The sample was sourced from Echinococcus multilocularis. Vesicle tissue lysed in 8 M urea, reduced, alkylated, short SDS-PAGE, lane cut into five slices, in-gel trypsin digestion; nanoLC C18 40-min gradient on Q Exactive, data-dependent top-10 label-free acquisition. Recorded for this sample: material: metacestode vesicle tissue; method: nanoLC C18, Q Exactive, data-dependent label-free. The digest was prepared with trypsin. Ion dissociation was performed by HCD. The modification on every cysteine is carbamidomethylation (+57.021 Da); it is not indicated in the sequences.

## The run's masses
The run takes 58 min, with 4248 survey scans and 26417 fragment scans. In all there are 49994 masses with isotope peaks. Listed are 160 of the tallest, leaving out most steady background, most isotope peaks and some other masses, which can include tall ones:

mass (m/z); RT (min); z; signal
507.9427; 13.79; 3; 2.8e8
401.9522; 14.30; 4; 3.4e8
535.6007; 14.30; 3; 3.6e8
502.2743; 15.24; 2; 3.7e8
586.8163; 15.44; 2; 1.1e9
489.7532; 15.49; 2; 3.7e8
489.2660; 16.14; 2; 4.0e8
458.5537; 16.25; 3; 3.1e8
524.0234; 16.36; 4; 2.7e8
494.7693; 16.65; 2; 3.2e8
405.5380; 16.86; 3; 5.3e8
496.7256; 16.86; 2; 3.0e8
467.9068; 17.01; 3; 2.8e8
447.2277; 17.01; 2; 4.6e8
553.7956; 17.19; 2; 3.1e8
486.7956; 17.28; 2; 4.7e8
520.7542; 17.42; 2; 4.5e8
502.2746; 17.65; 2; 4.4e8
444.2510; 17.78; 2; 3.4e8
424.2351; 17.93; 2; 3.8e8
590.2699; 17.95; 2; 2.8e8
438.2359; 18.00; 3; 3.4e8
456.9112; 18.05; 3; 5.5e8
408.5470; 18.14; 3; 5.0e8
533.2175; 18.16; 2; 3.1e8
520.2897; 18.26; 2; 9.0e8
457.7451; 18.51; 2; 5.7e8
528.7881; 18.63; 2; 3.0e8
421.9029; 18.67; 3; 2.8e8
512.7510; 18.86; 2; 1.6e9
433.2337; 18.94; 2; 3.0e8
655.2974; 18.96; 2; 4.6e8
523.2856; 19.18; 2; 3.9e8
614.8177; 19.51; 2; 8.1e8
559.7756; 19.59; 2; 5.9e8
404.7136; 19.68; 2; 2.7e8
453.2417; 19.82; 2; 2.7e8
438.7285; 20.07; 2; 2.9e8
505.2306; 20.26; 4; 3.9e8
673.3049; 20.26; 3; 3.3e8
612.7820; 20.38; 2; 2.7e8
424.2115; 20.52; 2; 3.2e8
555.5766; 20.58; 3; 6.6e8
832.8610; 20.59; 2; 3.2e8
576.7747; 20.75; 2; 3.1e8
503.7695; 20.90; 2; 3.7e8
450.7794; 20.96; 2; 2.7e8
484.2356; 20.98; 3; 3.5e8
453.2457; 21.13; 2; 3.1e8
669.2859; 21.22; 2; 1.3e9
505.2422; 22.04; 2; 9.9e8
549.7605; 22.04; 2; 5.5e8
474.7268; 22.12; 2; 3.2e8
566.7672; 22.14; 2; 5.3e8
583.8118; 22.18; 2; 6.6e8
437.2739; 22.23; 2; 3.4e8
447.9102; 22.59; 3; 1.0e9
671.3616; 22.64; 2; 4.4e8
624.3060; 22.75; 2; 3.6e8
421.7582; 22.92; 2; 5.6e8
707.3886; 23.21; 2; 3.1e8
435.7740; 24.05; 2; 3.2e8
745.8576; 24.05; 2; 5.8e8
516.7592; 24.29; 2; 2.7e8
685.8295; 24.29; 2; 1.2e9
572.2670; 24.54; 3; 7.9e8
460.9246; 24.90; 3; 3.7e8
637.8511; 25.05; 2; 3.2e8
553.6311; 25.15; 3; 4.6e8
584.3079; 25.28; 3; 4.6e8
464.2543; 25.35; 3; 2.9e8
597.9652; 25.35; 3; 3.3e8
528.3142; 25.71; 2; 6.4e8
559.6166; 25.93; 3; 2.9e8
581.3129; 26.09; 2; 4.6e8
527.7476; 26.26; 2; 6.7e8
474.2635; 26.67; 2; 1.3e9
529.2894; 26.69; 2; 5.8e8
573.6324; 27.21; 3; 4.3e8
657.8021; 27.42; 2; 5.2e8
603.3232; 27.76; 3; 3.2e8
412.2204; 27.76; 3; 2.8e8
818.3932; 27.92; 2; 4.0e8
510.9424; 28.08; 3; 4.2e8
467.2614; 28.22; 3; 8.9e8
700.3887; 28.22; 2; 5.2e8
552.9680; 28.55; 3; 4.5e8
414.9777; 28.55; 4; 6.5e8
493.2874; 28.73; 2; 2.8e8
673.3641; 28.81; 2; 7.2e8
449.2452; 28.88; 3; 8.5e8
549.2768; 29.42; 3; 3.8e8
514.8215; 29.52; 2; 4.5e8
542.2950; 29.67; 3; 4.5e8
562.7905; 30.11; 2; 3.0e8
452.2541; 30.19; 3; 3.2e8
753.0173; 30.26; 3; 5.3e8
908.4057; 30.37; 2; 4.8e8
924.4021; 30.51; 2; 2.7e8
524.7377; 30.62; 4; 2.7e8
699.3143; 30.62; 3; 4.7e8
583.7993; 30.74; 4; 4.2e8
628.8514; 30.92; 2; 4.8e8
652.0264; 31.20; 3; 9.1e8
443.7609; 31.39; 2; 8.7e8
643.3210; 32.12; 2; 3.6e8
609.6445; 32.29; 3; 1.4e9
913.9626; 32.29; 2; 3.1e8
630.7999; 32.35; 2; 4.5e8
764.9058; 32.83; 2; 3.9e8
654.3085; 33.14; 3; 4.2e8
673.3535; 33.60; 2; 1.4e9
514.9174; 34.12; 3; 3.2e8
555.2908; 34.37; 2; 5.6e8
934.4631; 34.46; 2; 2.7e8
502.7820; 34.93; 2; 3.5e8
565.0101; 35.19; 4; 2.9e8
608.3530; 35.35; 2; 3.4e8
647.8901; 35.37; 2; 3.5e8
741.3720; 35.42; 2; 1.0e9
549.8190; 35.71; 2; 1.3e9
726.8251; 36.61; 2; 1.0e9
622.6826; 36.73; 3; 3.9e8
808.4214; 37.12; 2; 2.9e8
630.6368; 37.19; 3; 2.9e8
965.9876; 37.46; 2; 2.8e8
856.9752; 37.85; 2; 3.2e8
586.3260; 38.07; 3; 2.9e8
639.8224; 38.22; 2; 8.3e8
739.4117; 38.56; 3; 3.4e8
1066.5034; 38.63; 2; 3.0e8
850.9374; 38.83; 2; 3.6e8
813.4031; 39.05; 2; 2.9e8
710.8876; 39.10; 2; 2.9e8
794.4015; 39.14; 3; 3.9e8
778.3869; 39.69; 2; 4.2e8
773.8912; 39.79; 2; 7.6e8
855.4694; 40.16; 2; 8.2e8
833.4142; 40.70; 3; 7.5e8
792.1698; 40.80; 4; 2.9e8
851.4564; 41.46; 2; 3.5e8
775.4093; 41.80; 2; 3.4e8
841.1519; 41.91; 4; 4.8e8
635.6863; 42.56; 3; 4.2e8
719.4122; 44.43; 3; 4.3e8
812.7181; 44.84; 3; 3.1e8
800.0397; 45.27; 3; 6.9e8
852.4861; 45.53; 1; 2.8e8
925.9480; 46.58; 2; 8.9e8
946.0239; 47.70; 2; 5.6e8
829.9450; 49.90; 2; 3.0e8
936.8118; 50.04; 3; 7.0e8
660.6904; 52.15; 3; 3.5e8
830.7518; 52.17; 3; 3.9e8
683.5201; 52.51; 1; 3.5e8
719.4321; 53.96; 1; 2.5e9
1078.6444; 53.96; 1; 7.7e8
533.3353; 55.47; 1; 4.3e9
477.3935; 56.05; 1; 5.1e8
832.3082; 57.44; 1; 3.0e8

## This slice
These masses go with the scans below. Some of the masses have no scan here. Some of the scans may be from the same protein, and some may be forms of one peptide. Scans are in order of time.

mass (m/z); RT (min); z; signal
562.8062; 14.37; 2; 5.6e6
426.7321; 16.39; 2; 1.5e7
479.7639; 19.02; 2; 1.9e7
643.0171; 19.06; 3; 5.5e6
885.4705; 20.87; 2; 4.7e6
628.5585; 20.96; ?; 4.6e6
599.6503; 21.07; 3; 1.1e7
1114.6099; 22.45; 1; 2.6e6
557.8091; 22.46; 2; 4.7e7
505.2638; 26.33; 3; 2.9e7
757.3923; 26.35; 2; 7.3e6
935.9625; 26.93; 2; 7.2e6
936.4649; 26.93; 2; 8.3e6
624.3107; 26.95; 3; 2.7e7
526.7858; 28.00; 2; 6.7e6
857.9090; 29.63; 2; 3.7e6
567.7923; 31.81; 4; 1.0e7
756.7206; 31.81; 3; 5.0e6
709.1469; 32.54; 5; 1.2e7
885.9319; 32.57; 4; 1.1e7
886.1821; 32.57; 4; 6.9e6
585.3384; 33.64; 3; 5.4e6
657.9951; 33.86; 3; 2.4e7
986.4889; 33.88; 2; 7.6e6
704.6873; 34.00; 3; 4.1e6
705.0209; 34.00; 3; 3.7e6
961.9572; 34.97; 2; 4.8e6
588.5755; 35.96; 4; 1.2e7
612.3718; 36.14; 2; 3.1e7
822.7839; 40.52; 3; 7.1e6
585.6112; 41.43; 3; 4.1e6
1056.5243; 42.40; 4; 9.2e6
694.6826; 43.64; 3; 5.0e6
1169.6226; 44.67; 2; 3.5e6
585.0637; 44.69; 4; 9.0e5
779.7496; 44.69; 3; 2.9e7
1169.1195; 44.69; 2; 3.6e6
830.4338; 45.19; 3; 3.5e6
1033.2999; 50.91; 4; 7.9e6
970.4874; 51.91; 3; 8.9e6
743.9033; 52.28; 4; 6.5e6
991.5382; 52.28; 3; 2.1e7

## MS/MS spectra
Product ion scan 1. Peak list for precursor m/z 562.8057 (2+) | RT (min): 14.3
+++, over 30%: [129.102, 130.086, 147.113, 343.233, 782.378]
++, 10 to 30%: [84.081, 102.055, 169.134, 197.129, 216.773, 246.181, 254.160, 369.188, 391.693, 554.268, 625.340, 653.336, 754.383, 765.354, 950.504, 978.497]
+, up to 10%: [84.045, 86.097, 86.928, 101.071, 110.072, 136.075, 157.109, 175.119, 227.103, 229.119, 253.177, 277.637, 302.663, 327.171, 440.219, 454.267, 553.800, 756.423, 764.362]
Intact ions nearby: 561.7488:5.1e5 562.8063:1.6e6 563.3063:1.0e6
Fragment annotation: {"y1": 147.113, "y2": 246.181, "y3": 343.233, "y7": 756.423, "b2": 254.160, "b3": 369.188, "b5": 554.268, "b5²⁺": 277.637, "b6": 653.336, "b6²⁺": 327.171, "b7": 782.378, "b7²⁺": 391.693, "b8²⁺": 440.219, "b9": 978.497, "y1-H2O": 129.102, "y1-NH3": 130.086, "y4-H2O": 454.267, "b7-H2O": 764.362, "b7-NH3": 765.354, "a6": 625.340, "a7": 754.383, "a9": 950.504, "parent-H2O²⁺": 553.800, "int. PV-CO": 169.134, "int. PV": 197.129, "int. EP": 227.103, "int. VE": 229.119, "immonium E-H2O": 84.045, "immonium K-NH3": 84.081, "immonium Q": 101.071, "immonium E": 102.055}
Leading candidate: RPDGQVEPVK
Estimated confidence: secure

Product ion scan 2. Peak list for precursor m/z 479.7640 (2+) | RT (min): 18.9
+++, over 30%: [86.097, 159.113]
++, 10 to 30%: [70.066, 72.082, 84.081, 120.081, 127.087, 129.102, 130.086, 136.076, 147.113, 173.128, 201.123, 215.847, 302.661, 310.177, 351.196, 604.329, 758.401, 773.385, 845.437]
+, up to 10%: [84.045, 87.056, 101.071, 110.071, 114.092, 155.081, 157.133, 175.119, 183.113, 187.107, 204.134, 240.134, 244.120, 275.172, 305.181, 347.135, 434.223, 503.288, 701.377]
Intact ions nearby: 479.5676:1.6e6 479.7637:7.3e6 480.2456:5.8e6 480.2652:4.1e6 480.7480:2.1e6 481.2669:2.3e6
Fragment annotation: {"y1": 147.113, "y3": 305.181, "y4": 434.223, "y6": 604.329, "y7": 701.377, "y7²⁺": 351.196, "y8": 758.401, "y9": 845.437, "b2": 201.123, "y1-H2O": 129.102, "y1-NH3": 130.086, "b2-H2O": 183.113, "b3-H2O": 240.134, "a2": 173.128, "int. GP-CO": 127.087, "int. GP": 155.081, "immonium P": 70.066, "immonium E-H2O": 84.045, "immonium K-NH3": 84.081, "immonium L/I": 86.097}
Leading candidate: LSGPGLESAK
Estimated confidence: secure

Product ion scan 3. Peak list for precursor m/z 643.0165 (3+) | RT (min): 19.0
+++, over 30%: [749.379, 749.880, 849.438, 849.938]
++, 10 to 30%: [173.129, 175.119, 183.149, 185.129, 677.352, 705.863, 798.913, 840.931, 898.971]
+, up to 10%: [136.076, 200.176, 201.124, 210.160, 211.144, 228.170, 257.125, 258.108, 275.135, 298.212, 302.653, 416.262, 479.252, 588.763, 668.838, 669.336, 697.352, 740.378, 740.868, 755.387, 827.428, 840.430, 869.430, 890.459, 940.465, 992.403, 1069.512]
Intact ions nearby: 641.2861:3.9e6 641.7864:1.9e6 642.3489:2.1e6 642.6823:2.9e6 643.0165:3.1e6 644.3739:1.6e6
Fragment annotation: {"y1": 175.119, "y10²⁺": 479.252, "y14²⁺": 677.352, "y15²⁺": 705.863, "y16²⁺": 749.379, "y17²⁺": 798.913, "y18²⁺": 849.438, "y19²⁺": 898.971, "b2": 228.170, "y8-NH3": 755.387, "y9-NH3": 869.430, "y10-NH3": 940.465, "y11-NH3": 1069.512, "y14-NH3²⁺": 668.838, "y15-NH3²⁺": 697.352, "y16-H2O²⁺": 740.378, "y16-NH3²⁺": 740.868, "y18-H2O²⁺": 840.430, "y18-NH3²⁺": 840.931, "y19-NH3²⁺": 890.459, "b2-H2O": 210.160, "b2-NH3": 211.144, "a2": 200.176, "int. VT-CO": 173.129, "int. VT": 201.124, "y14-NH3²⁺ 13C": 669.336, "y16²⁺ 13C": 749.880, "y18²⁺ 13C": 849.938}
Leading candidate: KVTVSGPGIEANGGNGVGRR via the M+2 peak
Estimated confidence: probable

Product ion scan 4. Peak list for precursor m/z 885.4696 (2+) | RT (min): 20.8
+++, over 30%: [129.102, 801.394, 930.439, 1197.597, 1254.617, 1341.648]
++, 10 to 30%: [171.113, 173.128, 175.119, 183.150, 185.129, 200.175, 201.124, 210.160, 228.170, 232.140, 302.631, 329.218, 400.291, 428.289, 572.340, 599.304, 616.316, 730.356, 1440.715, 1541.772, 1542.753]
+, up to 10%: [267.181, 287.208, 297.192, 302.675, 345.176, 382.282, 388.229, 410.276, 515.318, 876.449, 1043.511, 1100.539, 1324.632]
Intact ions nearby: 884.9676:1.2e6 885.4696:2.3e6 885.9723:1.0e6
Fragment annotation: {"y1": 175.119, "y2": 232.140, "y4": 388.229, "y7": 616.316, "y8": 730.356, "y9": 801.394, "y10": 930.439, "y11": 1043.511, "y12": 1100.539, "y13": 1197.597, "y13²⁺": 599.304, "y14": 1254.617, "y15": 1341.648, "y16": 1440.715, "y17": 1541.772, "b2": 228.170, "b3": 329.218, "b4": 428.289, "b5": 515.318, "b6": 572.340, "y15-NH3": 1324.632, "b2-H2O": 210.160, "b4-H2O": 410.276, "a2": 200.175, "a4": 400.291, "parent-NH3²⁺": 876.449, "int. GI": 171.113, "int. VT-CO": 173.128, "int. VT": 201.124, "int. TVSG": 345.176}
Leading candidate: KVTVSGPGIEANGGNGVGR via the M+1 peak
Estimated confidence: secure

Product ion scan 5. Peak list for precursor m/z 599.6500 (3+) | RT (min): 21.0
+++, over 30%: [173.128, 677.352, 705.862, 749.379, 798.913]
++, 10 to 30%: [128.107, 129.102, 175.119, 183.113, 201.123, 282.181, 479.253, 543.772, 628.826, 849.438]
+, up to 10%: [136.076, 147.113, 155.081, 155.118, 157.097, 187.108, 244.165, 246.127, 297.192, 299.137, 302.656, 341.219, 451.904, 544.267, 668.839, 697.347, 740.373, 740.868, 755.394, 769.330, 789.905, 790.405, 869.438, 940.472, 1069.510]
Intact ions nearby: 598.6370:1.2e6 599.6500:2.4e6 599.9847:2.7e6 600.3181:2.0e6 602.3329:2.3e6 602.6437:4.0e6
Fragment annotation: {"y1": 175.119, "y10²⁺": 479.253, "y11²⁺": 543.772, "y13²⁺": 628.826, "y14²⁺": 677.352, "y15²⁺": 705.862, "y16²⁺": 749.379, "y17²⁺": 798.913, "y18²⁺": 849.438, "b2": 201.123, "y8-NH3": 755.394, "y9-NH3": 869.438, "y10-NH3": 940.472, "y11-NH3": 1069.510, "y14-NH3²⁺": 668.839, "y15-NH3²⁺": 697.347, "y16-H2O²⁺": 740.373, "y16-NH3²⁺": 740.868, "y17-H2O²⁺": 789.905, "y17-NH3²⁺": 790.405, "b2-H2O": 183.113, "b3-H2O": 282.181, "a2": 173.128, "int. GV-CO": 129.102, "int. GP": 155.081, "int. GV": 157.097, "int. VS": 187.108, "int. SGPG": 299.137}
Leading candidate: VTVSGPGIEANGGNGVGRR
Estimated confidence: secure

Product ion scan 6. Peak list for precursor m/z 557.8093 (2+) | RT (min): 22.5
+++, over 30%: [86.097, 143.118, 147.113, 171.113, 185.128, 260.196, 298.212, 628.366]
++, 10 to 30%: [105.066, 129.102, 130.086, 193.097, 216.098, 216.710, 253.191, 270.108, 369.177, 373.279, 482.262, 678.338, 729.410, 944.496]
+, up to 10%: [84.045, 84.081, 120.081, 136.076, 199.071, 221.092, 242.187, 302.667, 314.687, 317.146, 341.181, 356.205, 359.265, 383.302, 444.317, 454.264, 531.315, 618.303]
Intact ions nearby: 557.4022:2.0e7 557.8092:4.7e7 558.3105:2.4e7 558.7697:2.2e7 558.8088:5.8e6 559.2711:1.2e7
Fragment annotation: {"y1": 147.113, "y2": 260.196, "y3": 359.265, "y5": 531.315, "y6": 628.366, "y6²⁺": 314.687, "y7": 729.410, "y9": 944.496, "b2": 171.113, "y1-H2O": 129.102, "y1-NH3": 130.086, "y2-H2O": 242.187, "y7-H2O²⁺": 356.205, "b4-NH3": 369.177, "a2": 143.118, "int. SQ": 216.098, "int. PGD": 270.108, "int. SQT": 317.146, "int. PGDVI": 482.262, "immonium Q-NH3": 84.045, "immonium K-NH3": 84.081, "immonium L/I": 86.097}
Leading candidate: GISQTPGDVIK
Estimated confidence: secure

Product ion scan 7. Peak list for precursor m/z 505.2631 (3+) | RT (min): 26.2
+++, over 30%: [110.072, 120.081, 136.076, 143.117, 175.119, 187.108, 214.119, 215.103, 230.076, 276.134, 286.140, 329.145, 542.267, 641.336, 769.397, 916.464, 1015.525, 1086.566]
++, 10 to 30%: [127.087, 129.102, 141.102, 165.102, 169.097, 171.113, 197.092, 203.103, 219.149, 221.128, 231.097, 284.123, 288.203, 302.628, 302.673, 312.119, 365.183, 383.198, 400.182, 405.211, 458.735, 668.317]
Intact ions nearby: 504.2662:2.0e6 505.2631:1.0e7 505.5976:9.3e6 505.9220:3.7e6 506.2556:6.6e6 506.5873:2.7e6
Fragment annotation: {"y1": 175.119, "y3": 405.211, "y4": 542.267, "y5": 641.336, "y6": 769.397, "y7": 916.464, "y7²⁺": 458.735, "y8": 1015.525, "y9": 1086.566, "b2": 214.119, "b3": 329.145, "b2-NH3": 197.092, "b3-NH3": 312.119, "int. VA-CO": 143.117, "int. VA": 171.113, "int. DV-CO": 187.108, "int. TE-CO": 203.103, "int. DV": 215.103, "int. ND": 230.076, "int. TE": 231.097, "int. FQ": 276.134, "int. DVA": 286.140, "int. NDVA": 400.182, "immonium H": 110.072, "immonium F": 120.081}
Leading candidate: VNDVAVFQVHTER
Estimated confidence: secure

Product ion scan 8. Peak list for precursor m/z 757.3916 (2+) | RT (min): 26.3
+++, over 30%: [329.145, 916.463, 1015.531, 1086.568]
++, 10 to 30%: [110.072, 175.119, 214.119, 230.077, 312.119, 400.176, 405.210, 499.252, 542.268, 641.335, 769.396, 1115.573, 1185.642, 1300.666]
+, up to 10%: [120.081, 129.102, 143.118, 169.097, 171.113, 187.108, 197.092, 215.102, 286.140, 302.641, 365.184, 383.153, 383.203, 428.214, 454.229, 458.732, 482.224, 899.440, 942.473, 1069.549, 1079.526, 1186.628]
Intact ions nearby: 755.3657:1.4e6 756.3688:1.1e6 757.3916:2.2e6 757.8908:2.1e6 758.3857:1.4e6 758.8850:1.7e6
Same neutral mass as scan 7, at another charge and at about the same time. The peaks in common include scan 7's y3, y4, y5, y6, y7, y7²⁺, y8 and y9.
Fragment annotation: {"y1": 175.119, "y3": 405.210, "y4": 542.268, "y5": 641.335, "y6": 769.396, "y7": 916.463, "y7²⁺": 458.732, "y8": 1015.531, "y9": 1086.568, "y10": 1185.642, "y11": 1300.666, "b2": 214.119, "b3": 329.145, "b4": 428.214, "b5": 499.252, "y7-NH3": 899.440, "y9-NH3": 1069.549, "b2-NH3": 197.092, "b3-NH3": 312.119, "b5-NH3": 482.224, "int. VA-CO": 143.118, "int. VA": 171.113, "int. DV-CO": 187.108, "int. DV": 215.102, "int. ND": 230.077, "int. DVA": 286.140, "immonium H": 110.072, "immonium F": 120.081}
Leading candidate: VNDVAVFQVHTER
Estimated confidence: secure

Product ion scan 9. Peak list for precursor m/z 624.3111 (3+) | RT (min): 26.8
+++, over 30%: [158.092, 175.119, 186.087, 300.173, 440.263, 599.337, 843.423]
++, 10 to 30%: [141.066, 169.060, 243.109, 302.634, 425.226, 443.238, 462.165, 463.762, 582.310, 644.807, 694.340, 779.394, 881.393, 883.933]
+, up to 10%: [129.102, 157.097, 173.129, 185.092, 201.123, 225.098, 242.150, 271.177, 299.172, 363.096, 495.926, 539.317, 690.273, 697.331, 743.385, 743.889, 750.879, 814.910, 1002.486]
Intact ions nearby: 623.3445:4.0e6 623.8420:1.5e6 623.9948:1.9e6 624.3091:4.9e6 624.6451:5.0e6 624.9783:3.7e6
Fragment annotation: {"y1": 175.119, "y5": 599.337, "y5²⁺": 300.173, "y8²⁺": 463.762, "y11²⁺": 644.807, "y12²⁺": 694.340, "y13²⁺": 750.879, "y14²⁺": 779.394, "y15²⁺": 814.910, "y16²⁺": 843.423, "b2": 186.087, "b3": 243.109, "y5-NH3": 582.310, "b2-NH3": 169.060, "b3-H2O": 225.098, "a2": 158.092, "int. AGL": 242.150, "int. GAGL": 299.172, "int. SCD": 363.096, "int. PNGR": 425.226, "int. VSCD": 462.165}
Leading candidate: NAGAGLVSCDVIDPNGRR
Estimated confidence: secure

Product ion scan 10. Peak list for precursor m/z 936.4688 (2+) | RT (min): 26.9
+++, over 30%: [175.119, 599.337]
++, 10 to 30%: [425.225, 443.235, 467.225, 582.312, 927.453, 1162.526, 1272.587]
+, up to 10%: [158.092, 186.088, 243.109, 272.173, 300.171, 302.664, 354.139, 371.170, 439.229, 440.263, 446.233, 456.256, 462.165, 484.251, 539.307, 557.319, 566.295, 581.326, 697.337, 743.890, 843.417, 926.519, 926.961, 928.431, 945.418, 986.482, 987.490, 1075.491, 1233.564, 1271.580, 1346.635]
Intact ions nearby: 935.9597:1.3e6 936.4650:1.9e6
Fragment annotation: {"y1": 175.119, "y5": 599.337, "y8": 926.519, "y16²⁺": 843.417, "b2": 186.088, "b3": 243.109, "b5": 371.170, "b6": 484.251, "b10": 945.418, "b13": 1272.587, "y5-NH3": 582.312, "y6-NH3": 697.337, "y11-NH3": 1271.580, "b5-NH3": 354.139, "b6-NH3": 467.225, "b7-NH3": 566.295, "a2": 158.092, "a6": 456.256, "parent-H2O²⁺": 926.961, "parent-NH3²⁺": 927.453, "int. PNGR": 425.225, "int. VSCD": 462.165}
Leading candidate: NAGAGLVSCDVIDPNGRR via the M+1 peak
Estimated confidence: probable

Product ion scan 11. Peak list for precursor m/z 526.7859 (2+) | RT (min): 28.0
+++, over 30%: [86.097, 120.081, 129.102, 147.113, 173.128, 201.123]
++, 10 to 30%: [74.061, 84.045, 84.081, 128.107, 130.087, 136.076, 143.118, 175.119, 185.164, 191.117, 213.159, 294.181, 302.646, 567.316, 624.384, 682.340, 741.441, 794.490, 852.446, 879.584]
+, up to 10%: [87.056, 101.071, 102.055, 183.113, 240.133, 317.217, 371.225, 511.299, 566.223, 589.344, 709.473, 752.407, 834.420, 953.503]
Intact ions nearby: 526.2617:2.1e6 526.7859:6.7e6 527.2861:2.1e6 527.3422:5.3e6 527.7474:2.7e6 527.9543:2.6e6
Fragment annotation: {"y1": 147.113, "y2": 294.181, "y5": 567.316, "y6": 682.340, "y8": 852.446, "b2": 201.123, "b4": 371.225, "y1-H2O": 129.102, "y1-NH3": 130.087, "b2-H2O": 183.113, "b3-H2O": 240.133, "a2": 173.128, "immonium T": 74.061, "immonium K-NH3": 84.081, "immonium L/I": 86.097, "immonium F": 120.081}
Leading candidate: VTGLDSSVFK
Estimated confidence: secure

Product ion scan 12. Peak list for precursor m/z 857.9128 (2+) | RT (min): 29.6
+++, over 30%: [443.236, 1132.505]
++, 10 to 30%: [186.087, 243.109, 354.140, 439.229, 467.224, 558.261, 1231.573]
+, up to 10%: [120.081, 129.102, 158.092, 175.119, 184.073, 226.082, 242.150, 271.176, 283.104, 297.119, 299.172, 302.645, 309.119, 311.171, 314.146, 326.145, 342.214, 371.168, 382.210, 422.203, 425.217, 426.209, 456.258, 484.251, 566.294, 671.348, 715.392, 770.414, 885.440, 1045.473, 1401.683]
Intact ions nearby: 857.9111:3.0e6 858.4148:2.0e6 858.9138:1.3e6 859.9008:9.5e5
Relative to scan 9, this peptide measures about 156.10 Da lighter. The peaks in common include that scan's b2, b3 and y1. Moved by the same mass: scan 9's y5 to 443.236 (y4 here).
Fragment annotation: {"y1": 175.119, "y4": 443.236, "y5": 558.261, "y6": 671.348, "y7": 770.414, "y8": 885.440, "y9": 1045.473, "y10": 1132.505, "y11": 1231.573, "y13": 1401.683, "b2": 186.087, "b3": 243.109, "b4": 314.146, "b5": 371.168, "b6": 484.251, "y4-NH3": 426.209, "b3-NH3": 226.082, "b4-NH3": 297.119, "b5-NH3": 354.140, "b6-NH3": 467.224, "b7-NH3": 566.294, "a2": 158.092, "a6": 456.258, "int. AGL": 242.150, "int. GAGL": 299.172}
Leading candidate: NAGAGLVSCDVIDPNGR
Estimated confidence: secure

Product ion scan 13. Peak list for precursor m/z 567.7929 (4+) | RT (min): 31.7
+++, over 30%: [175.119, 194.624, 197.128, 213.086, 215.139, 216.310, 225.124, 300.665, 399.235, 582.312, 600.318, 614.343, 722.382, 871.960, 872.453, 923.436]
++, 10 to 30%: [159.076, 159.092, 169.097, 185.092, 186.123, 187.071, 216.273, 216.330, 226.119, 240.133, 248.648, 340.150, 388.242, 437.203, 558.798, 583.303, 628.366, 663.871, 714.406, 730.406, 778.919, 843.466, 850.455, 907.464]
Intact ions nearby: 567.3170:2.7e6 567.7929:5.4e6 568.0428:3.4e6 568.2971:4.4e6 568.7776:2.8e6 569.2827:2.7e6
Fragment annotation: {"y1": 175.119, "y3": 388.242, "y3²⁺": 194.624, "y5": 600.318, "y5²⁺": 300.665, "y11²⁺": 614.343, "y12²⁺": 663.871, "y13²⁺": 714.406, "y14²⁺": 778.919, "y16²⁺": 871.960, "y17²⁺": 907.464, "y5-H2O": 582.312, "y5-NH3": 583.303, "b2-H2O": 225.124, "b3-H2O": 340.150, "b4-H2O": 437.203, "a2": 215.139, "int. SA": 159.076, "int. PA": 169.097, "int. DP-CO": 185.092, "int. GE": 187.071, "int. DP": 213.086, "int. PAG": 226.119}
Leading candidate: EIDPAGEETVSAIIKDPDGRR
Estimated confidence: probable

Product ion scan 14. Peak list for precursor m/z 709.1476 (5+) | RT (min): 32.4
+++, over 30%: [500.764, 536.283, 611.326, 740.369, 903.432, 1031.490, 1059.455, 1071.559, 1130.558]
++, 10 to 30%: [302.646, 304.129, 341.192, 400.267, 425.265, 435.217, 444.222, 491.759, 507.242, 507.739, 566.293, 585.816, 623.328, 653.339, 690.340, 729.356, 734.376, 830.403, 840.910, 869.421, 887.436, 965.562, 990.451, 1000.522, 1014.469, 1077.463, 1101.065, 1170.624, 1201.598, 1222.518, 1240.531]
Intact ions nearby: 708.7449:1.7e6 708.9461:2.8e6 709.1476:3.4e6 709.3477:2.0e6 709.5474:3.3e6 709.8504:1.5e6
Fragment annotation: {"y3": 425.265, "y5": 611.326, "y6": 740.369, "y7": 903.432, "y8": 1031.490, "y9": 1130.558, "y10": 1201.598, "y19²⁺": 1101.065, "y19³⁺": 734.376, "b5": 566.293, "b6": 729.356, "b7": 830.403, "b9": 1077.463, "b10": 1240.531, "y8-NH3": 1014.469, "y8-H2O²⁺": 507.242, "y8-NH3²⁺": 507.739, "b9-H2O": 1059.455, "b10-H2O": 1222.518, "int. PSR": 341.192, "int. PSRPGQ": 623.328}
Leading candidate: VSEHLYTCSYVPSRPGQYTLAVQYEGEHIR via the M+2 peak
Estimated confidence: probable

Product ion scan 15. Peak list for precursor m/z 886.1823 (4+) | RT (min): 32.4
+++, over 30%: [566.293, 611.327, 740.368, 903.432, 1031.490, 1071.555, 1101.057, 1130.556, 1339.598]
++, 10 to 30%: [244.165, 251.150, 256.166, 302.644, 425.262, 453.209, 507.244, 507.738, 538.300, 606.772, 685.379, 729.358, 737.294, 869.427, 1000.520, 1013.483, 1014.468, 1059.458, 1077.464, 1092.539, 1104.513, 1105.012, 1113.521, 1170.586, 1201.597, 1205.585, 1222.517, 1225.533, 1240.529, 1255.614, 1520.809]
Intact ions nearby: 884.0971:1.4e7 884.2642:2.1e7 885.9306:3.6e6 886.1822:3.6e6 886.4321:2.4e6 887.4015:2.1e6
Fragment annotation: {"y3": 425.262, "y5": 611.327, "y6": 740.368, "y7": 903.432, "y8": 1031.490, "y9": 1130.556, "y10": 1201.597, "y19²⁺": 1101.057, "b4": 453.209, "b5": 566.293, "b6": 729.358, "b9": 1077.464, "b10": 1240.529, "b11": 1339.598, "b19²⁺": 1113.521, "b21²⁺": 1205.585, "y8-H2O": 1013.483, "y8-NH3": 1014.468, "y8-H2O²⁺": 507.244, "y8-NH3²⁺": 507.738, "y19-NH3²⁺": 1092.539, "b9-H2O": 1059.458, "b10-H2O": 1222.517, "b19-H2O²⁺": 1104.513, "b19-NH3²⁺": 1105.012, "a5": 538.300, "int. HL": 251.150}
Leading candidate: VSEHLYTCSYVPSRPGQYTLAVQYEGEHIR via the M+2 peak
Estimated confidence: probable

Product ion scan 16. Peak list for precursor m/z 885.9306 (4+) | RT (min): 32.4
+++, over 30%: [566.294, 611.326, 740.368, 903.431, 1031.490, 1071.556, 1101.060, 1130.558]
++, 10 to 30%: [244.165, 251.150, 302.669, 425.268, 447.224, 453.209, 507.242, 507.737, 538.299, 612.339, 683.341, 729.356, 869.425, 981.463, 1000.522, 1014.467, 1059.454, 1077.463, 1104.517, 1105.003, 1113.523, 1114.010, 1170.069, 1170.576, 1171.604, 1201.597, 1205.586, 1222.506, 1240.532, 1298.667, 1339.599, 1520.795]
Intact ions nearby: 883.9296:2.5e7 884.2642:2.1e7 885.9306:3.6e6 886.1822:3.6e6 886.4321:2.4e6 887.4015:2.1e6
Fragment annotation: {"y5": 611.326, "y6": 740.368, "y7": 903.431, "y8": 1031.490, "y9": 1130.558, "y10": 1201.597, "y19²⁺": 1101.060, "b4": 453.209, "b5": 566.294, "b6": 729.356, "b9": 1077.463, "b10": 1240.532, "b11": 1339.599, "b17²⁺": 981.463, "b19²⁺": 1113.523, "b20²⁺": 1170.069, "b21²⁺": 1205.586, "y8-NH3": 1014.467, "y8-H2O²⁺": 507.242, "y8-NH3²⁺": 507.737, "b9-H2O": 1059.454, "b19-H2O²⁺": 1104.517, "b19-NH3²⁺": 1105.003, "a5": 538.299, "int. HL": 251.150, "int. SYVP": 447.224, "b20²⁺ 13C": 1170.576}
Leading candidate: VSEHLYTCSYVPSRPGQYTLAVQYEGEHIR via the M+1 peak
Estimated confidence: secure

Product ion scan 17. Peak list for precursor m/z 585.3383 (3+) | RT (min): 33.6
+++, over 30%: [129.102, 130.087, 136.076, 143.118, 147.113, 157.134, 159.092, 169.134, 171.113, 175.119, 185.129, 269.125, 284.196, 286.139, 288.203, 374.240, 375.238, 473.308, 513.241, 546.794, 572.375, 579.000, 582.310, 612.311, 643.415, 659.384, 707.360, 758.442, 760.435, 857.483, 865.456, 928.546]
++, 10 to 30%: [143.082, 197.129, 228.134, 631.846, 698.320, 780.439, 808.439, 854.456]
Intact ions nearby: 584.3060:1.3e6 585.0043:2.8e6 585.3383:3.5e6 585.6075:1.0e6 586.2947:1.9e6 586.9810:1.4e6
Fragment annotation: {"y1": 147.113, "y4": 374.240, "y5": 473.308, "y6": 572.375, "y7": 643.415, "y8": 758.442, "y10": 928.546, "y1-H2O": 129.102, "y1-NH3": 130.087, "b5-NH3": 513.241, "b6-NH3": 612.311, "b8-NH3": 808.439, "b9-NH3": 865.456, "b11-H2O²⁺": 546.794, "b12-H2O²⁺": 582.310, "b13-H2O²⁺": 631.846, "parent-H2O³⁺": 579.000, "int. GL-CO": 143.118, "int. VP-CO": 169.134, "int. GL": 171.113, "int. VP": 197.129, "int. GGI": 228.134, "int. GLD": 286.139}
Leading candidate: QSGTRVPVGLDAVVGGIK via the M+1 peak
Estimated confidence: probable

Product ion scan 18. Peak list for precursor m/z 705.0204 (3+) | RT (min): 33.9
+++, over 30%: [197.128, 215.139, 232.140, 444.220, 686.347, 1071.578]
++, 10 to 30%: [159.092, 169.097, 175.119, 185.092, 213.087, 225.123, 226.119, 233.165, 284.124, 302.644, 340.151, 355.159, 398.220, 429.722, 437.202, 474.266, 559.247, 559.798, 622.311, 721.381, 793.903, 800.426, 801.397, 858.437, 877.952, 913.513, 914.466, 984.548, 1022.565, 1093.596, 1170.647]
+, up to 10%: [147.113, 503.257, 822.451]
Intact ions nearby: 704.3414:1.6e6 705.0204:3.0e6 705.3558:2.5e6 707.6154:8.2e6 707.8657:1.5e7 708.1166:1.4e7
Fragment annotation: {"y1": 175.119, "y2": 232.140, "y4": 444.220, "y5": 559.247, "y7": 800.426, "y8": 913.513, "y9": 984.548, "y10": 1071.578, "y11": 1170.647, "y15²⁺": 793.903, "y17²⁺": 877.952, "b2-H2O": 225.123, "b3-H2O": 340.151, "b4-H2O": 437.202, "a2": 215.139, "int. PA": 169.097, "int. DP-CO": 185.092, "int. DP": 213.087, "int. PAG": 226.119, "int. DPA": 284.124, "int. PAGE": 355.159}
Leading candidate: EIDPAGEETVSAIIKDPDGR via the M+1 peak
Estimated confidence: secure

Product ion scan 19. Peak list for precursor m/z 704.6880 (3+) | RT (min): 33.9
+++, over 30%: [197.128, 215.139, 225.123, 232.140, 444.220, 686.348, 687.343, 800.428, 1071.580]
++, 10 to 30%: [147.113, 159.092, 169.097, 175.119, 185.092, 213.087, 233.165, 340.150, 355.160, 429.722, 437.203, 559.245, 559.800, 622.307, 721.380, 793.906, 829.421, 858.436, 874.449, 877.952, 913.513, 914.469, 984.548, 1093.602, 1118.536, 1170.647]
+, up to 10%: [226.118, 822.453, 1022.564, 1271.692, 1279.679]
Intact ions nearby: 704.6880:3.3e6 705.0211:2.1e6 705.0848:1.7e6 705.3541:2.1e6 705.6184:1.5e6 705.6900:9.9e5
Against scan 13, this peptide measures about 156.10 Da lighter. Shared peaks include that scan's y1. Shifted by that mass, divided by the ion's charge: scan 13's y3 to 232.140 (y2 here), y5 to 444.220 (y4 here), y16²⁺ to 793.906 (y15²⁺ here), y17²⁺ to 829.421 (y16²⁺ here).
Fragment annotation: {"y1": 175.119, "y2": 232.140, "y4": 444.220, "y5": 559.245, "y6": 687.343, "y7": 800.428, "y8": 913.513, "y9": 984.548, "y10": 1071.580, "y11": 1170.647, "y12": 1271.692, "y15²⁺": 793.906, "y16²⁺": 829.421, "y17²⁺": 877.952, "b2-H2O": 225.123, "b3-H2O": 340.150, "b4-H2O": 437.203, "b17-H2O²⁺": 874.449, "a2": 215.139, "int. PA": 169.097, "int. DP-CO": 185.092, "int. DP": 213.087, "int. PAG": 226.118, "int. PAGE": 355.160}
Leading candidate: EIDPAGEETVSAIIKDPDGR
Estimated confidence: secure

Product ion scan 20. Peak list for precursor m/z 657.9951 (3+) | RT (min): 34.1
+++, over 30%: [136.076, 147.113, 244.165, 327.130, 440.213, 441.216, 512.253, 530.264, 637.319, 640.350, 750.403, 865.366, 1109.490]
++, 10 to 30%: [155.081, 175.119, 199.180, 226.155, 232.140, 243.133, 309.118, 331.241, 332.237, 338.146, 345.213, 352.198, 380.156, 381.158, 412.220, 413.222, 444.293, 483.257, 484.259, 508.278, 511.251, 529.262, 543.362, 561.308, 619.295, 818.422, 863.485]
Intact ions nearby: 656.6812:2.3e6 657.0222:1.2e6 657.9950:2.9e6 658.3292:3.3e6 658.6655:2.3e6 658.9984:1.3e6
Fragment annotation: {"y1": 147.113, "y2": 244.165, "y3": 345.213, "y4": 508.278, "y5": 637.319, "y6": 750.403, "y7": 863.485, "b3": 352.198, "b8": 865.366, "b10": 1109.490, "y2-H2O": 226.155, "immonium Y": 136.076}
Leading candidate: ITHPDEDGPFLIEYTPK
Estimated confidence: secure

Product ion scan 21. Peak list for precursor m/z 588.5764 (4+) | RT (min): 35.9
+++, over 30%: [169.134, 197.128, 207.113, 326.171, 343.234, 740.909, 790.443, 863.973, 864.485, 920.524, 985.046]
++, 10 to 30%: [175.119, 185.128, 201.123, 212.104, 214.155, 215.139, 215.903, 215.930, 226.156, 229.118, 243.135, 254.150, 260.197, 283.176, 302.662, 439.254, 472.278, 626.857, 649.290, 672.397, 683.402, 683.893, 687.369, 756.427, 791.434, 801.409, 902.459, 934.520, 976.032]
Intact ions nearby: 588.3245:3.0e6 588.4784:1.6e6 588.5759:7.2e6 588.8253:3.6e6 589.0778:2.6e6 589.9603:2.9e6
Fragment annotation: {"y3": 343.234, "y4": 472.278, "y7": 756.427, "y11²⁺": 626.857, "y12²⁺": 683.402, "y13²⁺": 740.909, "y14²⁺": 790.443, "y15²⁺": 863.973, "y16²⁺": 920.524, "y17²⁺": 985.046, "y17-H2O²⁺": 976.032, "int. GGP": 212.104, "int. GPV": 254.150, "int. PVE": 326.171, "int. PVEL": 439.254}
Leading candidate: AGGPVELFVDLKRPDGQVEPVK via the M+1 peak
Estimated confidence: probable

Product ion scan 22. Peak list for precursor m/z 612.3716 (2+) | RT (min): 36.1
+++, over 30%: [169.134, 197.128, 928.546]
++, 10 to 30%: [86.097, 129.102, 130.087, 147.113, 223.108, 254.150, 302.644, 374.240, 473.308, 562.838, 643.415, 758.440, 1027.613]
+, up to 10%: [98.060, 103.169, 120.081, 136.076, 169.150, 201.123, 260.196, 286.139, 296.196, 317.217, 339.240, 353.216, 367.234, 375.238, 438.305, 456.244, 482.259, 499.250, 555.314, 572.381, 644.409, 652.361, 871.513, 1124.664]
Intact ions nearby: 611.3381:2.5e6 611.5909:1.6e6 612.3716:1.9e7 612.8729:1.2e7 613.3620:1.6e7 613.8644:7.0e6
Fragment annotation: {"y1": 147.113, "y2": 260.196, "y3": 317.217, "y4": 374.240, "y5": 473.308, "y6": 572.381, "y7": 643.415, "y8": 758.440, "y9": 871.513, "y10": 928.546, "y11": 1027.613, "y12": 1124.664, "y12²⁺": 562.838, "b2": 197.128, "b3": 296.196, "b4": 353.216, "b7": 652.361, "y1-H2O": 129.102, "y1-NH3": 130.087, "a2": 169.134, "int. PVG": 254.150, "int. GLD": 286.139, "int. PVGL": 367.234, "int. PVGLD": 482.259, "immonium L/I": 86.097}
Leading candidate: VPVGLDAVVGGIK
Estimated confidence: secure

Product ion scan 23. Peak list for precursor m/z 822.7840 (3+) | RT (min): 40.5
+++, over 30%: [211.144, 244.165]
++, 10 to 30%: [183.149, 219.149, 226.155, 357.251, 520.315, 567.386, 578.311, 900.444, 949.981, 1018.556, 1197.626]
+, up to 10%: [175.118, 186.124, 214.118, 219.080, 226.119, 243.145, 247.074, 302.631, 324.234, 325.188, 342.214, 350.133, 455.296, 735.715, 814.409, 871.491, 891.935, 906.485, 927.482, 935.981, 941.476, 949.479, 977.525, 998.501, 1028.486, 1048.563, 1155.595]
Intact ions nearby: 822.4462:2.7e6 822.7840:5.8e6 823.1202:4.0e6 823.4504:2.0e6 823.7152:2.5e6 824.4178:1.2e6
Fragment annotation: {"y2": 244.165, "y3": 357.251, "y5": 567.386, "y11": 1197.626, "b2": 243.145, "b3": 342.214, "b4": 455.296, "b8": 871.491, "b9": 1018.556, "b10": 1155.595, "b10²⁺": 578.311, "b14²⁺": 814.409, "b16²⁺": 900.444, "b17²⁺": 949.981, "b18²⁺": 998.501, "y2-H2O": 226.155, "b2-NH3": 226.119, "b3-NH3": 325.188, "b4-H2O²⁺": 219.149, "b16-NH3²⁺": 891.935, "b17-NH3²⁺": 941.476, "int. PI-CO": 183.149, "int. NV-CO": 186.124, "int. PI": 211.144, "int. NV": 214.118}
Leading candidate: KNVISETVFHITEEDGVPIIPK via the M+1 peak
Estimated confidence: secure

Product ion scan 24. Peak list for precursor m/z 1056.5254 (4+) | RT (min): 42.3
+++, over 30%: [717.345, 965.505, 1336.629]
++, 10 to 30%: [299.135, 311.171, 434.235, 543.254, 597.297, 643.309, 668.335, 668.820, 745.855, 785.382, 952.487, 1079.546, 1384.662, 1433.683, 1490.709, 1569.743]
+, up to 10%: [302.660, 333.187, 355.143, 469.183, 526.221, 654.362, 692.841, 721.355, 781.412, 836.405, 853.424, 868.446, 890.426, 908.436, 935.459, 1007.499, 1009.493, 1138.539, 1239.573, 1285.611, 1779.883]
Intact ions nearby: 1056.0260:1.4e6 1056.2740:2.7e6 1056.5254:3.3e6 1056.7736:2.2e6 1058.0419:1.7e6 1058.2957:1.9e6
Fragment annotation: {"y3": 333.187, "y4": 434.235, "y5": 597.297, "y6": 668.335, "y7": 781.412, "y8": 868.446, "y9": 965.505, "y10": 1079.546, "y11": 1239.573, "y12": 1336.629, "y12²⁺": 668.820, "y13": 1433.683, "y13²⁺": 717.345, "y14": 1490.709, "y14²⁺": 745.855, "b8": 908.436, "b9": 1007.499, "b10": 1138.539, "b11": 1285.611, "b11²⁺": 643.309, "b12": 1384.662, "b12²⁺": 692.841, "b13²⁺": 721.355, "b14": 1569.743, "b14²⁺": 785.382, "b16": 1779.883, "b8-H2O": 890.426, "int. PNS": 299.135, "int. PVN": 311.171, "int. PPC": 355.143, "int. PPCN": 469.183, "int. PNSPF": 543.254, "int. PFPVNV": 654.362}
Leading candidate: MEGPHKVEVMFVGQPIPNSPFPVNVGPPCNPSLAYTTGR via the M+2 peak
Estimated confidence: probable

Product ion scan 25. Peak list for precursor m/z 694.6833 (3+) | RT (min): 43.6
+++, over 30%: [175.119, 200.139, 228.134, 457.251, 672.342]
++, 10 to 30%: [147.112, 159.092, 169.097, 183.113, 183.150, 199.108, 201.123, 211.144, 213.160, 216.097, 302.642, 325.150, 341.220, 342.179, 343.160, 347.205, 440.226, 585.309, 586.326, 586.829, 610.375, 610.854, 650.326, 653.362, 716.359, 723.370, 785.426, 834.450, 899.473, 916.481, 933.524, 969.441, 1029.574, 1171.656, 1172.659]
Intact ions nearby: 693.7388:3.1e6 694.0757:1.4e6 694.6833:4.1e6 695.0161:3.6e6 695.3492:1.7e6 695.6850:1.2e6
Fragment annotation: {"y1": 175.119, "y4": 457.251, "y5": 585.309, "y6": 672.342, "y7": 785.426, "y8": 899.473, "b2": 199.108, "b6": 723.370, "b8": 969.441, "y4-NH3": 440.226}
Leading candidate: TPTYFIMDLTNISQPANR
Estimated confidence: secure

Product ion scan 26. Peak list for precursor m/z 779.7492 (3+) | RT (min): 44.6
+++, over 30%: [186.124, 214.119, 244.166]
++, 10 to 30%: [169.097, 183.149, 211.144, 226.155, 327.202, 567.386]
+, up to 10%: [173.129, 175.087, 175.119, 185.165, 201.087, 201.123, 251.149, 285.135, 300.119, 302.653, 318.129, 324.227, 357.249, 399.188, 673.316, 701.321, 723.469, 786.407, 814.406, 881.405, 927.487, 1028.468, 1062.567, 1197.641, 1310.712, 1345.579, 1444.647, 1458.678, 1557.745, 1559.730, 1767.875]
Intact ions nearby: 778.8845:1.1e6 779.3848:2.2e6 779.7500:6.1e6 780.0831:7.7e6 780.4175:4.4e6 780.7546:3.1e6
Fragment annotation: {"y2": 244.166, "y3": 357.249, "y5": 567.386, "y7": 723.469, "y11": 1197.641, "y12": 1310.712, "y19²⁺": 1062.567, "b2": 214.119, "b3": 327.202, "y2-H2O": 226.155, "a2": 186.124, "int. IS-CO": 173.129, "int. PI-CO": 183.149, "int. IS": 201.123, "int. PI": 211.144, "int. HI": 251.149, "int. FH": 285.135, "int. SET-H2O": 300.119, "int. SET": 318.129, "int. PII": 324.227}
Leading candidate: NVISETVFHITEEDGVPIIPK
Estimated confidence: probable

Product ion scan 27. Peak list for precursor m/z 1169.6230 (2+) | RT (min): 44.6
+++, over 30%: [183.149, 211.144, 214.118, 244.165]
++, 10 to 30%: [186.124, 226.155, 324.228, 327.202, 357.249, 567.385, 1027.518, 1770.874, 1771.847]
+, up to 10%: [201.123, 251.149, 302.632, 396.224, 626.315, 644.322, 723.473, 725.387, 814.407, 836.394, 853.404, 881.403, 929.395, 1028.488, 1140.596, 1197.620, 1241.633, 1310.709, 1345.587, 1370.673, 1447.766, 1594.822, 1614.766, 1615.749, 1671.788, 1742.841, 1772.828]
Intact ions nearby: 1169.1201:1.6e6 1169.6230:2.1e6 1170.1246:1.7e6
Fragment annotation: {"y2": 244.165, "y3": 357.249, "y5": 567.385, "y7": 723.473, "y11": 1197.620, "y12": 1310.709, "y13": 1447.766, "y14": 1594.822, "b2": 214.118, "b3": 327.202, "b6": 644.322, "b9": 1027.518, "b10": 1140.596, "b11": 1241.633, "b12": 1370.673, "b14": 1614.766, "b15": 1671.788, "b15²⁺": 836.394, "b16": 1770.874, "y2-H2O": 226.155, "b4-H2O": 396.224, "b6-H2O": 626.315, "b7-H2O": 725.387, "a2": 186.124, "int. PI-CO": 183.149, "int. IS": 201.123, "int. PI": 211.144, "int. HI": 251.149, "int. PII": 324.228}
Leading candidate: NVISETVFHITEEDGVPIIPK via the M+1 peak
Estimated confidence: secure

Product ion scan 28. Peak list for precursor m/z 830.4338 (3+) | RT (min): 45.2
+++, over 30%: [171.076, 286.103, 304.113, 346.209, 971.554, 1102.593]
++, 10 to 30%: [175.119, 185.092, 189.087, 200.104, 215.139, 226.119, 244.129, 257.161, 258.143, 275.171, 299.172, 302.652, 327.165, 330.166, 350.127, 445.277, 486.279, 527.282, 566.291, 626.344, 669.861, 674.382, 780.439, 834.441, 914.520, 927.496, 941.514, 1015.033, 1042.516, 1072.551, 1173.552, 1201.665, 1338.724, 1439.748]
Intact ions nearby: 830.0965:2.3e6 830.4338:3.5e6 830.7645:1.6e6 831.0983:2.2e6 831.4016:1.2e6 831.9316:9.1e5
Fragment annotation: {"y2": 275.171, "y3": 346.209, "y4": 445.277, "y6": 674.382, "y9": 971.554, "y9²⁺": 486.279, "y10": 1102.593, "y11": 1201.665, "y12": 1338.724, "y12²⁺": 669.861, "y13": 1439.748, "y15²⁺": 834.441, "y17²⁺": 941.514, "y18²⁺": 1015.033, "y19²⁺": 1072.551, "b3": 244.129, "y2-H2O": 257.161, "y2-NH3": 258.143, "b3-H2O": 226.119, "b4-H2O": 327.165, "int. ST-H2O": 171.076, "int. PS": 185.092, "int. ST": 189.087, "int. AQ": 200.104, "int. TI": 215.139, "int. STD-H2O": 286.103, "int. QVA": 299.172, "int. STD": 304.113, "int. TID": 330.166, "int. PSLTQ": 527.282}
Leading candidate: GVSTDFTIDLTHVMPSLTQVAQK via the M+1 peak
Estimated confidence: secure

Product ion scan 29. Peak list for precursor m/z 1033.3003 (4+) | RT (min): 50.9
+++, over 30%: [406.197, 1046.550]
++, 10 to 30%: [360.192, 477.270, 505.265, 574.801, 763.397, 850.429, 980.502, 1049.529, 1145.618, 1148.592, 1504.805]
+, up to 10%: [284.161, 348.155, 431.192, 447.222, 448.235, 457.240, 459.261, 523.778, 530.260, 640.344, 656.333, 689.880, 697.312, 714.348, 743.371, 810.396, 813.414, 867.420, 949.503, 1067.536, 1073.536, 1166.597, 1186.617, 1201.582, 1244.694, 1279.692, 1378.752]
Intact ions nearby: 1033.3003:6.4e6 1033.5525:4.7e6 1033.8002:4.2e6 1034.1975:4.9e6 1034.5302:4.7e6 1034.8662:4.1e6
Fragment annotation: {"y4": 448.235, "y7": 763.397, "y8": 850.429, "y9": 949.503, "y10": 1046.550, "y10²⁺": 523.778, "y11": 1145.618, "y12": 1244.694, "y14": 1504.805, "y25²⁺": 1279.692, "b3": 406.197, "b4": 505.265, "b11": 1201.582, "b7-H2O": 810.396, "a4": 477.270, "int. PVS": 284.161, "int. SPY": 348.155, "int. YVP": 360.192, "int. PAFD": 431.192, "int. SPYV": 447.222, "int. YVPP": 457.240, "int. PYVV": 459.261, "int. PAFDV": 530.260}
Leading candidate: IEYVPPENSTALGISVLVAGSQIAQSPYVVPVSPAFDVSK via the M+1 peak
Estimated confidence: probable

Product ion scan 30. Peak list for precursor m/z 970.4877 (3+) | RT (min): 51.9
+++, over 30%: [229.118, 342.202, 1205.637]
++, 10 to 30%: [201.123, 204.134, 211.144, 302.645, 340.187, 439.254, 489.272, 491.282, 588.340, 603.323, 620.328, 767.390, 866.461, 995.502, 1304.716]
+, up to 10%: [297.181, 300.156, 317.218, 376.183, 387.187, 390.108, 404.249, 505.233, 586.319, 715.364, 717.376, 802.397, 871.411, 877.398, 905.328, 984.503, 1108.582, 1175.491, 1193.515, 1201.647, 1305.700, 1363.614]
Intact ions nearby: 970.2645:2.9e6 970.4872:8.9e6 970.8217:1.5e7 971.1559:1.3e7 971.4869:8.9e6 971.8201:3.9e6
Fragment annotation: {"y2": 204.134, "y3": 317.218, "y4": 404.249, "y5": 491.282, "y6": 620.328, "y7": 767.390, "y8": 866.461, "y9": 995.502, "y10": 1108.582, "y11": 1205.637, "y11²⁺": 603.323, "y12": 1304.716, "b2": 229.118, "b3": 342.202, "b4": 489.272, "b5": 588.340, "b6": 717.376, "b10": 1193.515, "b12": 1363.614, "b10-H2O": 1175.491, "a2": 201.123, "int. PI": 211.144, "int. LGE": 300.156, "int. PIE": 340.187, "int. FVE": 376.183, "int. SLGE": 387.187, "int. CND": 390.108, "int. EIVP": 439.254, "int. PIEVF": 586.319, "int. PIEVFE": 715.364}
Leading candidate: DLLFVECNDSLGEIVPIEVFESSIGK
Estimated confidence: secure

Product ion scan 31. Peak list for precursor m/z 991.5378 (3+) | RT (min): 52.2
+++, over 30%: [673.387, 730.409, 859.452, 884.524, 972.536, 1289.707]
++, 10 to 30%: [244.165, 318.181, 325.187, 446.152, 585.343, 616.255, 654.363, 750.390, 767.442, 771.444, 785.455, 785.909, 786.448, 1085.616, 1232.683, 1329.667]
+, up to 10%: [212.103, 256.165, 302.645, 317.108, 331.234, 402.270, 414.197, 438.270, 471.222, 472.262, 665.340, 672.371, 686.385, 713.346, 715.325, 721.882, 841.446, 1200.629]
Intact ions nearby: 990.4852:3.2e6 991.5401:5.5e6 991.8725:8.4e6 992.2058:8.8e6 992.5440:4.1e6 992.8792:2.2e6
Fragment annotation: {"y3": 331.234, "y4": 402.270, "y7": 673.387, "y8": 730.409, "y9": 859.452, "y10": 972.536, "y12": 1232.683, "y13": 1289.707, "b3": 325.187, "b4": 438.270, "b5": 585.343, "b6": 686.385, "b7": 785.455, "b8": 884.524, "b11": 1200.629, "b12": 1329.667, "y9-H2O": 841.446, "b7-H2O": 767.442, "int. PN": 212.103, "int. AAI": 256.165, "int. SND": 317.108, "int. IGF": 318.181, "int. PSSAA": 414.197, "int. SNDE": 446.152, "int. PNLFTV": 672.371}
Leading candidate: IPNLFTVVSNDELGAIGFLIEGPSSAAIK
Estimated confidence: secure

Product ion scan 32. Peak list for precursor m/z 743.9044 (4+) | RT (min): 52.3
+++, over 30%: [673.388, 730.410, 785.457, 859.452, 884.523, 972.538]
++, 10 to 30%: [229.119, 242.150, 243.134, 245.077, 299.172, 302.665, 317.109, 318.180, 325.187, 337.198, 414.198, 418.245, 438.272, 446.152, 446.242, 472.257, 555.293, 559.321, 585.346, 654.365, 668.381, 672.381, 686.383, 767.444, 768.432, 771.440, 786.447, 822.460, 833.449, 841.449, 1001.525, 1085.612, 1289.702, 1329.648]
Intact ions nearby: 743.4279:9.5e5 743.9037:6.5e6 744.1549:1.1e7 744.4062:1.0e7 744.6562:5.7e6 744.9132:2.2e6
Same neutral mass as scan 31, in a different charge state and at about the same time. Recurring here: that scan's b6, b7, b8, y7, y8, y9, y10 and y13.
Fragment annotation: {"y7": 673.388, "y7²⁺": 337.198, "y8": 730.410, "y9": 859.452, "y10": 972.538, "y13": 1289.702, "y17²⁺": 822.460, "y20²⁺": 1001.525, "b3": 325.187, "b4": 438.272, "b5": 585.346, "b6": 686.383, "b7": 785.457, "b8": 884.523, "b10": 1085.612, "y9-H2O": 841.449, "b6-H2O": 668.381, "b7-H2O": 767.444, "b7-NH3": 768.432, "int. LGA": 242.150, "int. EL": 243.134, "int. DE": 245.077, "int. GAIG": 299.172, "int. SND": 317.109, "int. IGF": 318.180, "int. PSSAA": 414.198, "int. SNDE": 446.152, "int. PNLF": 472.257}
Leading candidate: IPNLFTVVSNDELGAIGFLIEGPSSAAIK
Estimated confidence: secure

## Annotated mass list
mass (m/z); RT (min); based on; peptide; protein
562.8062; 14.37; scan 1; RPDGQVEPVK; Filamin (A0A068YFL8)
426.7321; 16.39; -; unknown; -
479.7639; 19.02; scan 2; LSGPGLESAK; Filamin (A0A068YFL8)
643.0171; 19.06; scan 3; KVTVSGPGIEANGGNGVGRR via the M+2 peak; Filamin (A0A068YFL8)
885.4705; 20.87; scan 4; KVTVSGPGIEANGGNGVGR via the M+1 peak; Filamin (A0A068YFL8)
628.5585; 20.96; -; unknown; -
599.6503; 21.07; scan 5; VTVSGPGIEANGGNGVGRR; Filamin (A0A068YFL8)
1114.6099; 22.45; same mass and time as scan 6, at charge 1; GISQTPGDVIK; Filamin (A0A068YFL8)
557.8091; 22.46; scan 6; GISQTPGDVIK; Filamin (A0A068YFL8)
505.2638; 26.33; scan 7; VNDVAVFQVHTER; Filamin (A0A068YFL8)
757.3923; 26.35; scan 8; VNDVAVFQVHTER; Filamin (A0A068YFL8)
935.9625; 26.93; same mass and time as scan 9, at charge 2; NAGAGLVSCDVIDPNGRR; Filamin (A0A068YFL8)
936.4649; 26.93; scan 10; NAGAGLVSCDVIDPNGRR via the M+1 peak; Filamin (A0A068YFL8)
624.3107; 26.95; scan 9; NAGAGLVSCDVIDPNGRR; Filamin (A0A068YFL8)
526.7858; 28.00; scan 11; VTGLDSSVFK; Filamin (A0A068YFL8)
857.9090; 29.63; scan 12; NAGAGLVSCDVIDPNGR; Filamin (A0A068YFL8)
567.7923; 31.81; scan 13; EIDPAGEETVSAIIKDPDGRR; Filamin (A0A068YFL8)
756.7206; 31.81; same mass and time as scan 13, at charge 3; EIDPAGEETVSAIIKDPDGRR; Filamin (A0A068YFL8)
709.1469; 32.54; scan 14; VSEHLYTCSYVPSRPGQYTLAVQYEGEHIR via the M+2 peak; Filamin (A0A068YFL8)
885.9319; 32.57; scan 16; VSEHLYTCSYVPSRPGQYTLAVQYEGEHIR via the M+1 peak; Filamin (A0A068YFL8)
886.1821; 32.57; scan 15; VSEHLYTCSYVPSRPGQYTLAVQYEGEHIR via the M+2 peak; Filamin (A0A068YFL8)
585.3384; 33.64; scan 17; QSGTRVPVGLDAVVGGIK via the M+1 peak; Filamin (A0A068YFL8)
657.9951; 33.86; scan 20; ITHPDEDGPFLIEYTPK; Filamin (A0A068YFL8)
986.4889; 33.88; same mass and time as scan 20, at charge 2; ITHPDEDGPFLIEYTPK; Filamin (A0A068YFL8)
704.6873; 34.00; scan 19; EIDPAGEETVSAIIKDPDGR; Filamin (A0A068YFL8)
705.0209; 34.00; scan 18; EIDPAGEETVSAIIKDPDGR via the M+1 peak; Filamin (A0A068YFL8)
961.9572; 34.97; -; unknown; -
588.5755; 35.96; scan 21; AGGPVELFVDLKRPDGQVEPVK via the M+1 peak; Filamin (A0A068YFL8)
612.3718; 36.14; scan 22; VPVGLDAVVGGIK; Filamin (A0A068YFL8)
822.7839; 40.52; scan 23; KNVISETVFHITEEDGVPIIPK via the M+1 peak; Filamin (A0A068YFL8)
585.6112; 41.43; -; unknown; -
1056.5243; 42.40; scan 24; MEGPHKVEVMFVGQPIPNSPFPVNVGPPCNPSLAYTTGR via the M+2 peak; Filamin (A0A068YFL8)
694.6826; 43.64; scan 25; TPTYFIMDLTNISQPANR; Filamin (A0A068YFL8)
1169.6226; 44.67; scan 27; NVISETVFHITEEDGVPIIPK via the M+1 peak; Filamin (A0A068YFL8)
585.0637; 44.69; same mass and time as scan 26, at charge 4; NVISETVFHITEEDGVPIIPK; Filamin (A0A068YFL8)
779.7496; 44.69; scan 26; NVISETVFHITEEDGVPIIPK; Filamin (A0A068YFL8)
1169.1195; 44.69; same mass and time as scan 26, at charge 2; NVISETVFHITEEDGVPIIPK; Filamin (A0A068YFL8)
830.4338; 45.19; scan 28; GVSTDFTIDLTHVMPSLTQVAQK via the M+1 peak; Filamin (A0A068YFL8)
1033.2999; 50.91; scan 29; IEYVPPENSTALGISVLVAGSQIAQSPYVVPVSPAFDVSK via the M+1 peak; Filamin (A0A068YFL8)
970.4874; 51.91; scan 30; DLLFVECNDSLGEIVPIEVFESSIGK; Filamin (A0A068YFL8)
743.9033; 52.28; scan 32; IPNLFTVVSNDELGAIGFLIEGPSSAAIK; Filamin (A0A068YFL8)
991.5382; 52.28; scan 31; IPNLFTVVSNDELGAIGFLIEGPSSAAIK; Filamin (A0A068YFL8)

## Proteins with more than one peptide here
- Scans 1, 2, 3, 4, 5, 6, 7, 8, 9, 10, 11, 12, 13, 14, 15, 16, 17, 18, 19, 20, 21, 22, 23, 24, 25, 26, 27, 28, 29, 30, 31 and 32: 25 peptides of Filamin (EmuJ_000859700, A0A068YFL8). These scans cover residues 360-379, 388-405, 412-467, 476-510, 514-543, 573-601, 659-692, 699-724, 750-777, 780-819, 830-869, 872-881 and 893-913 of its 2346 residues.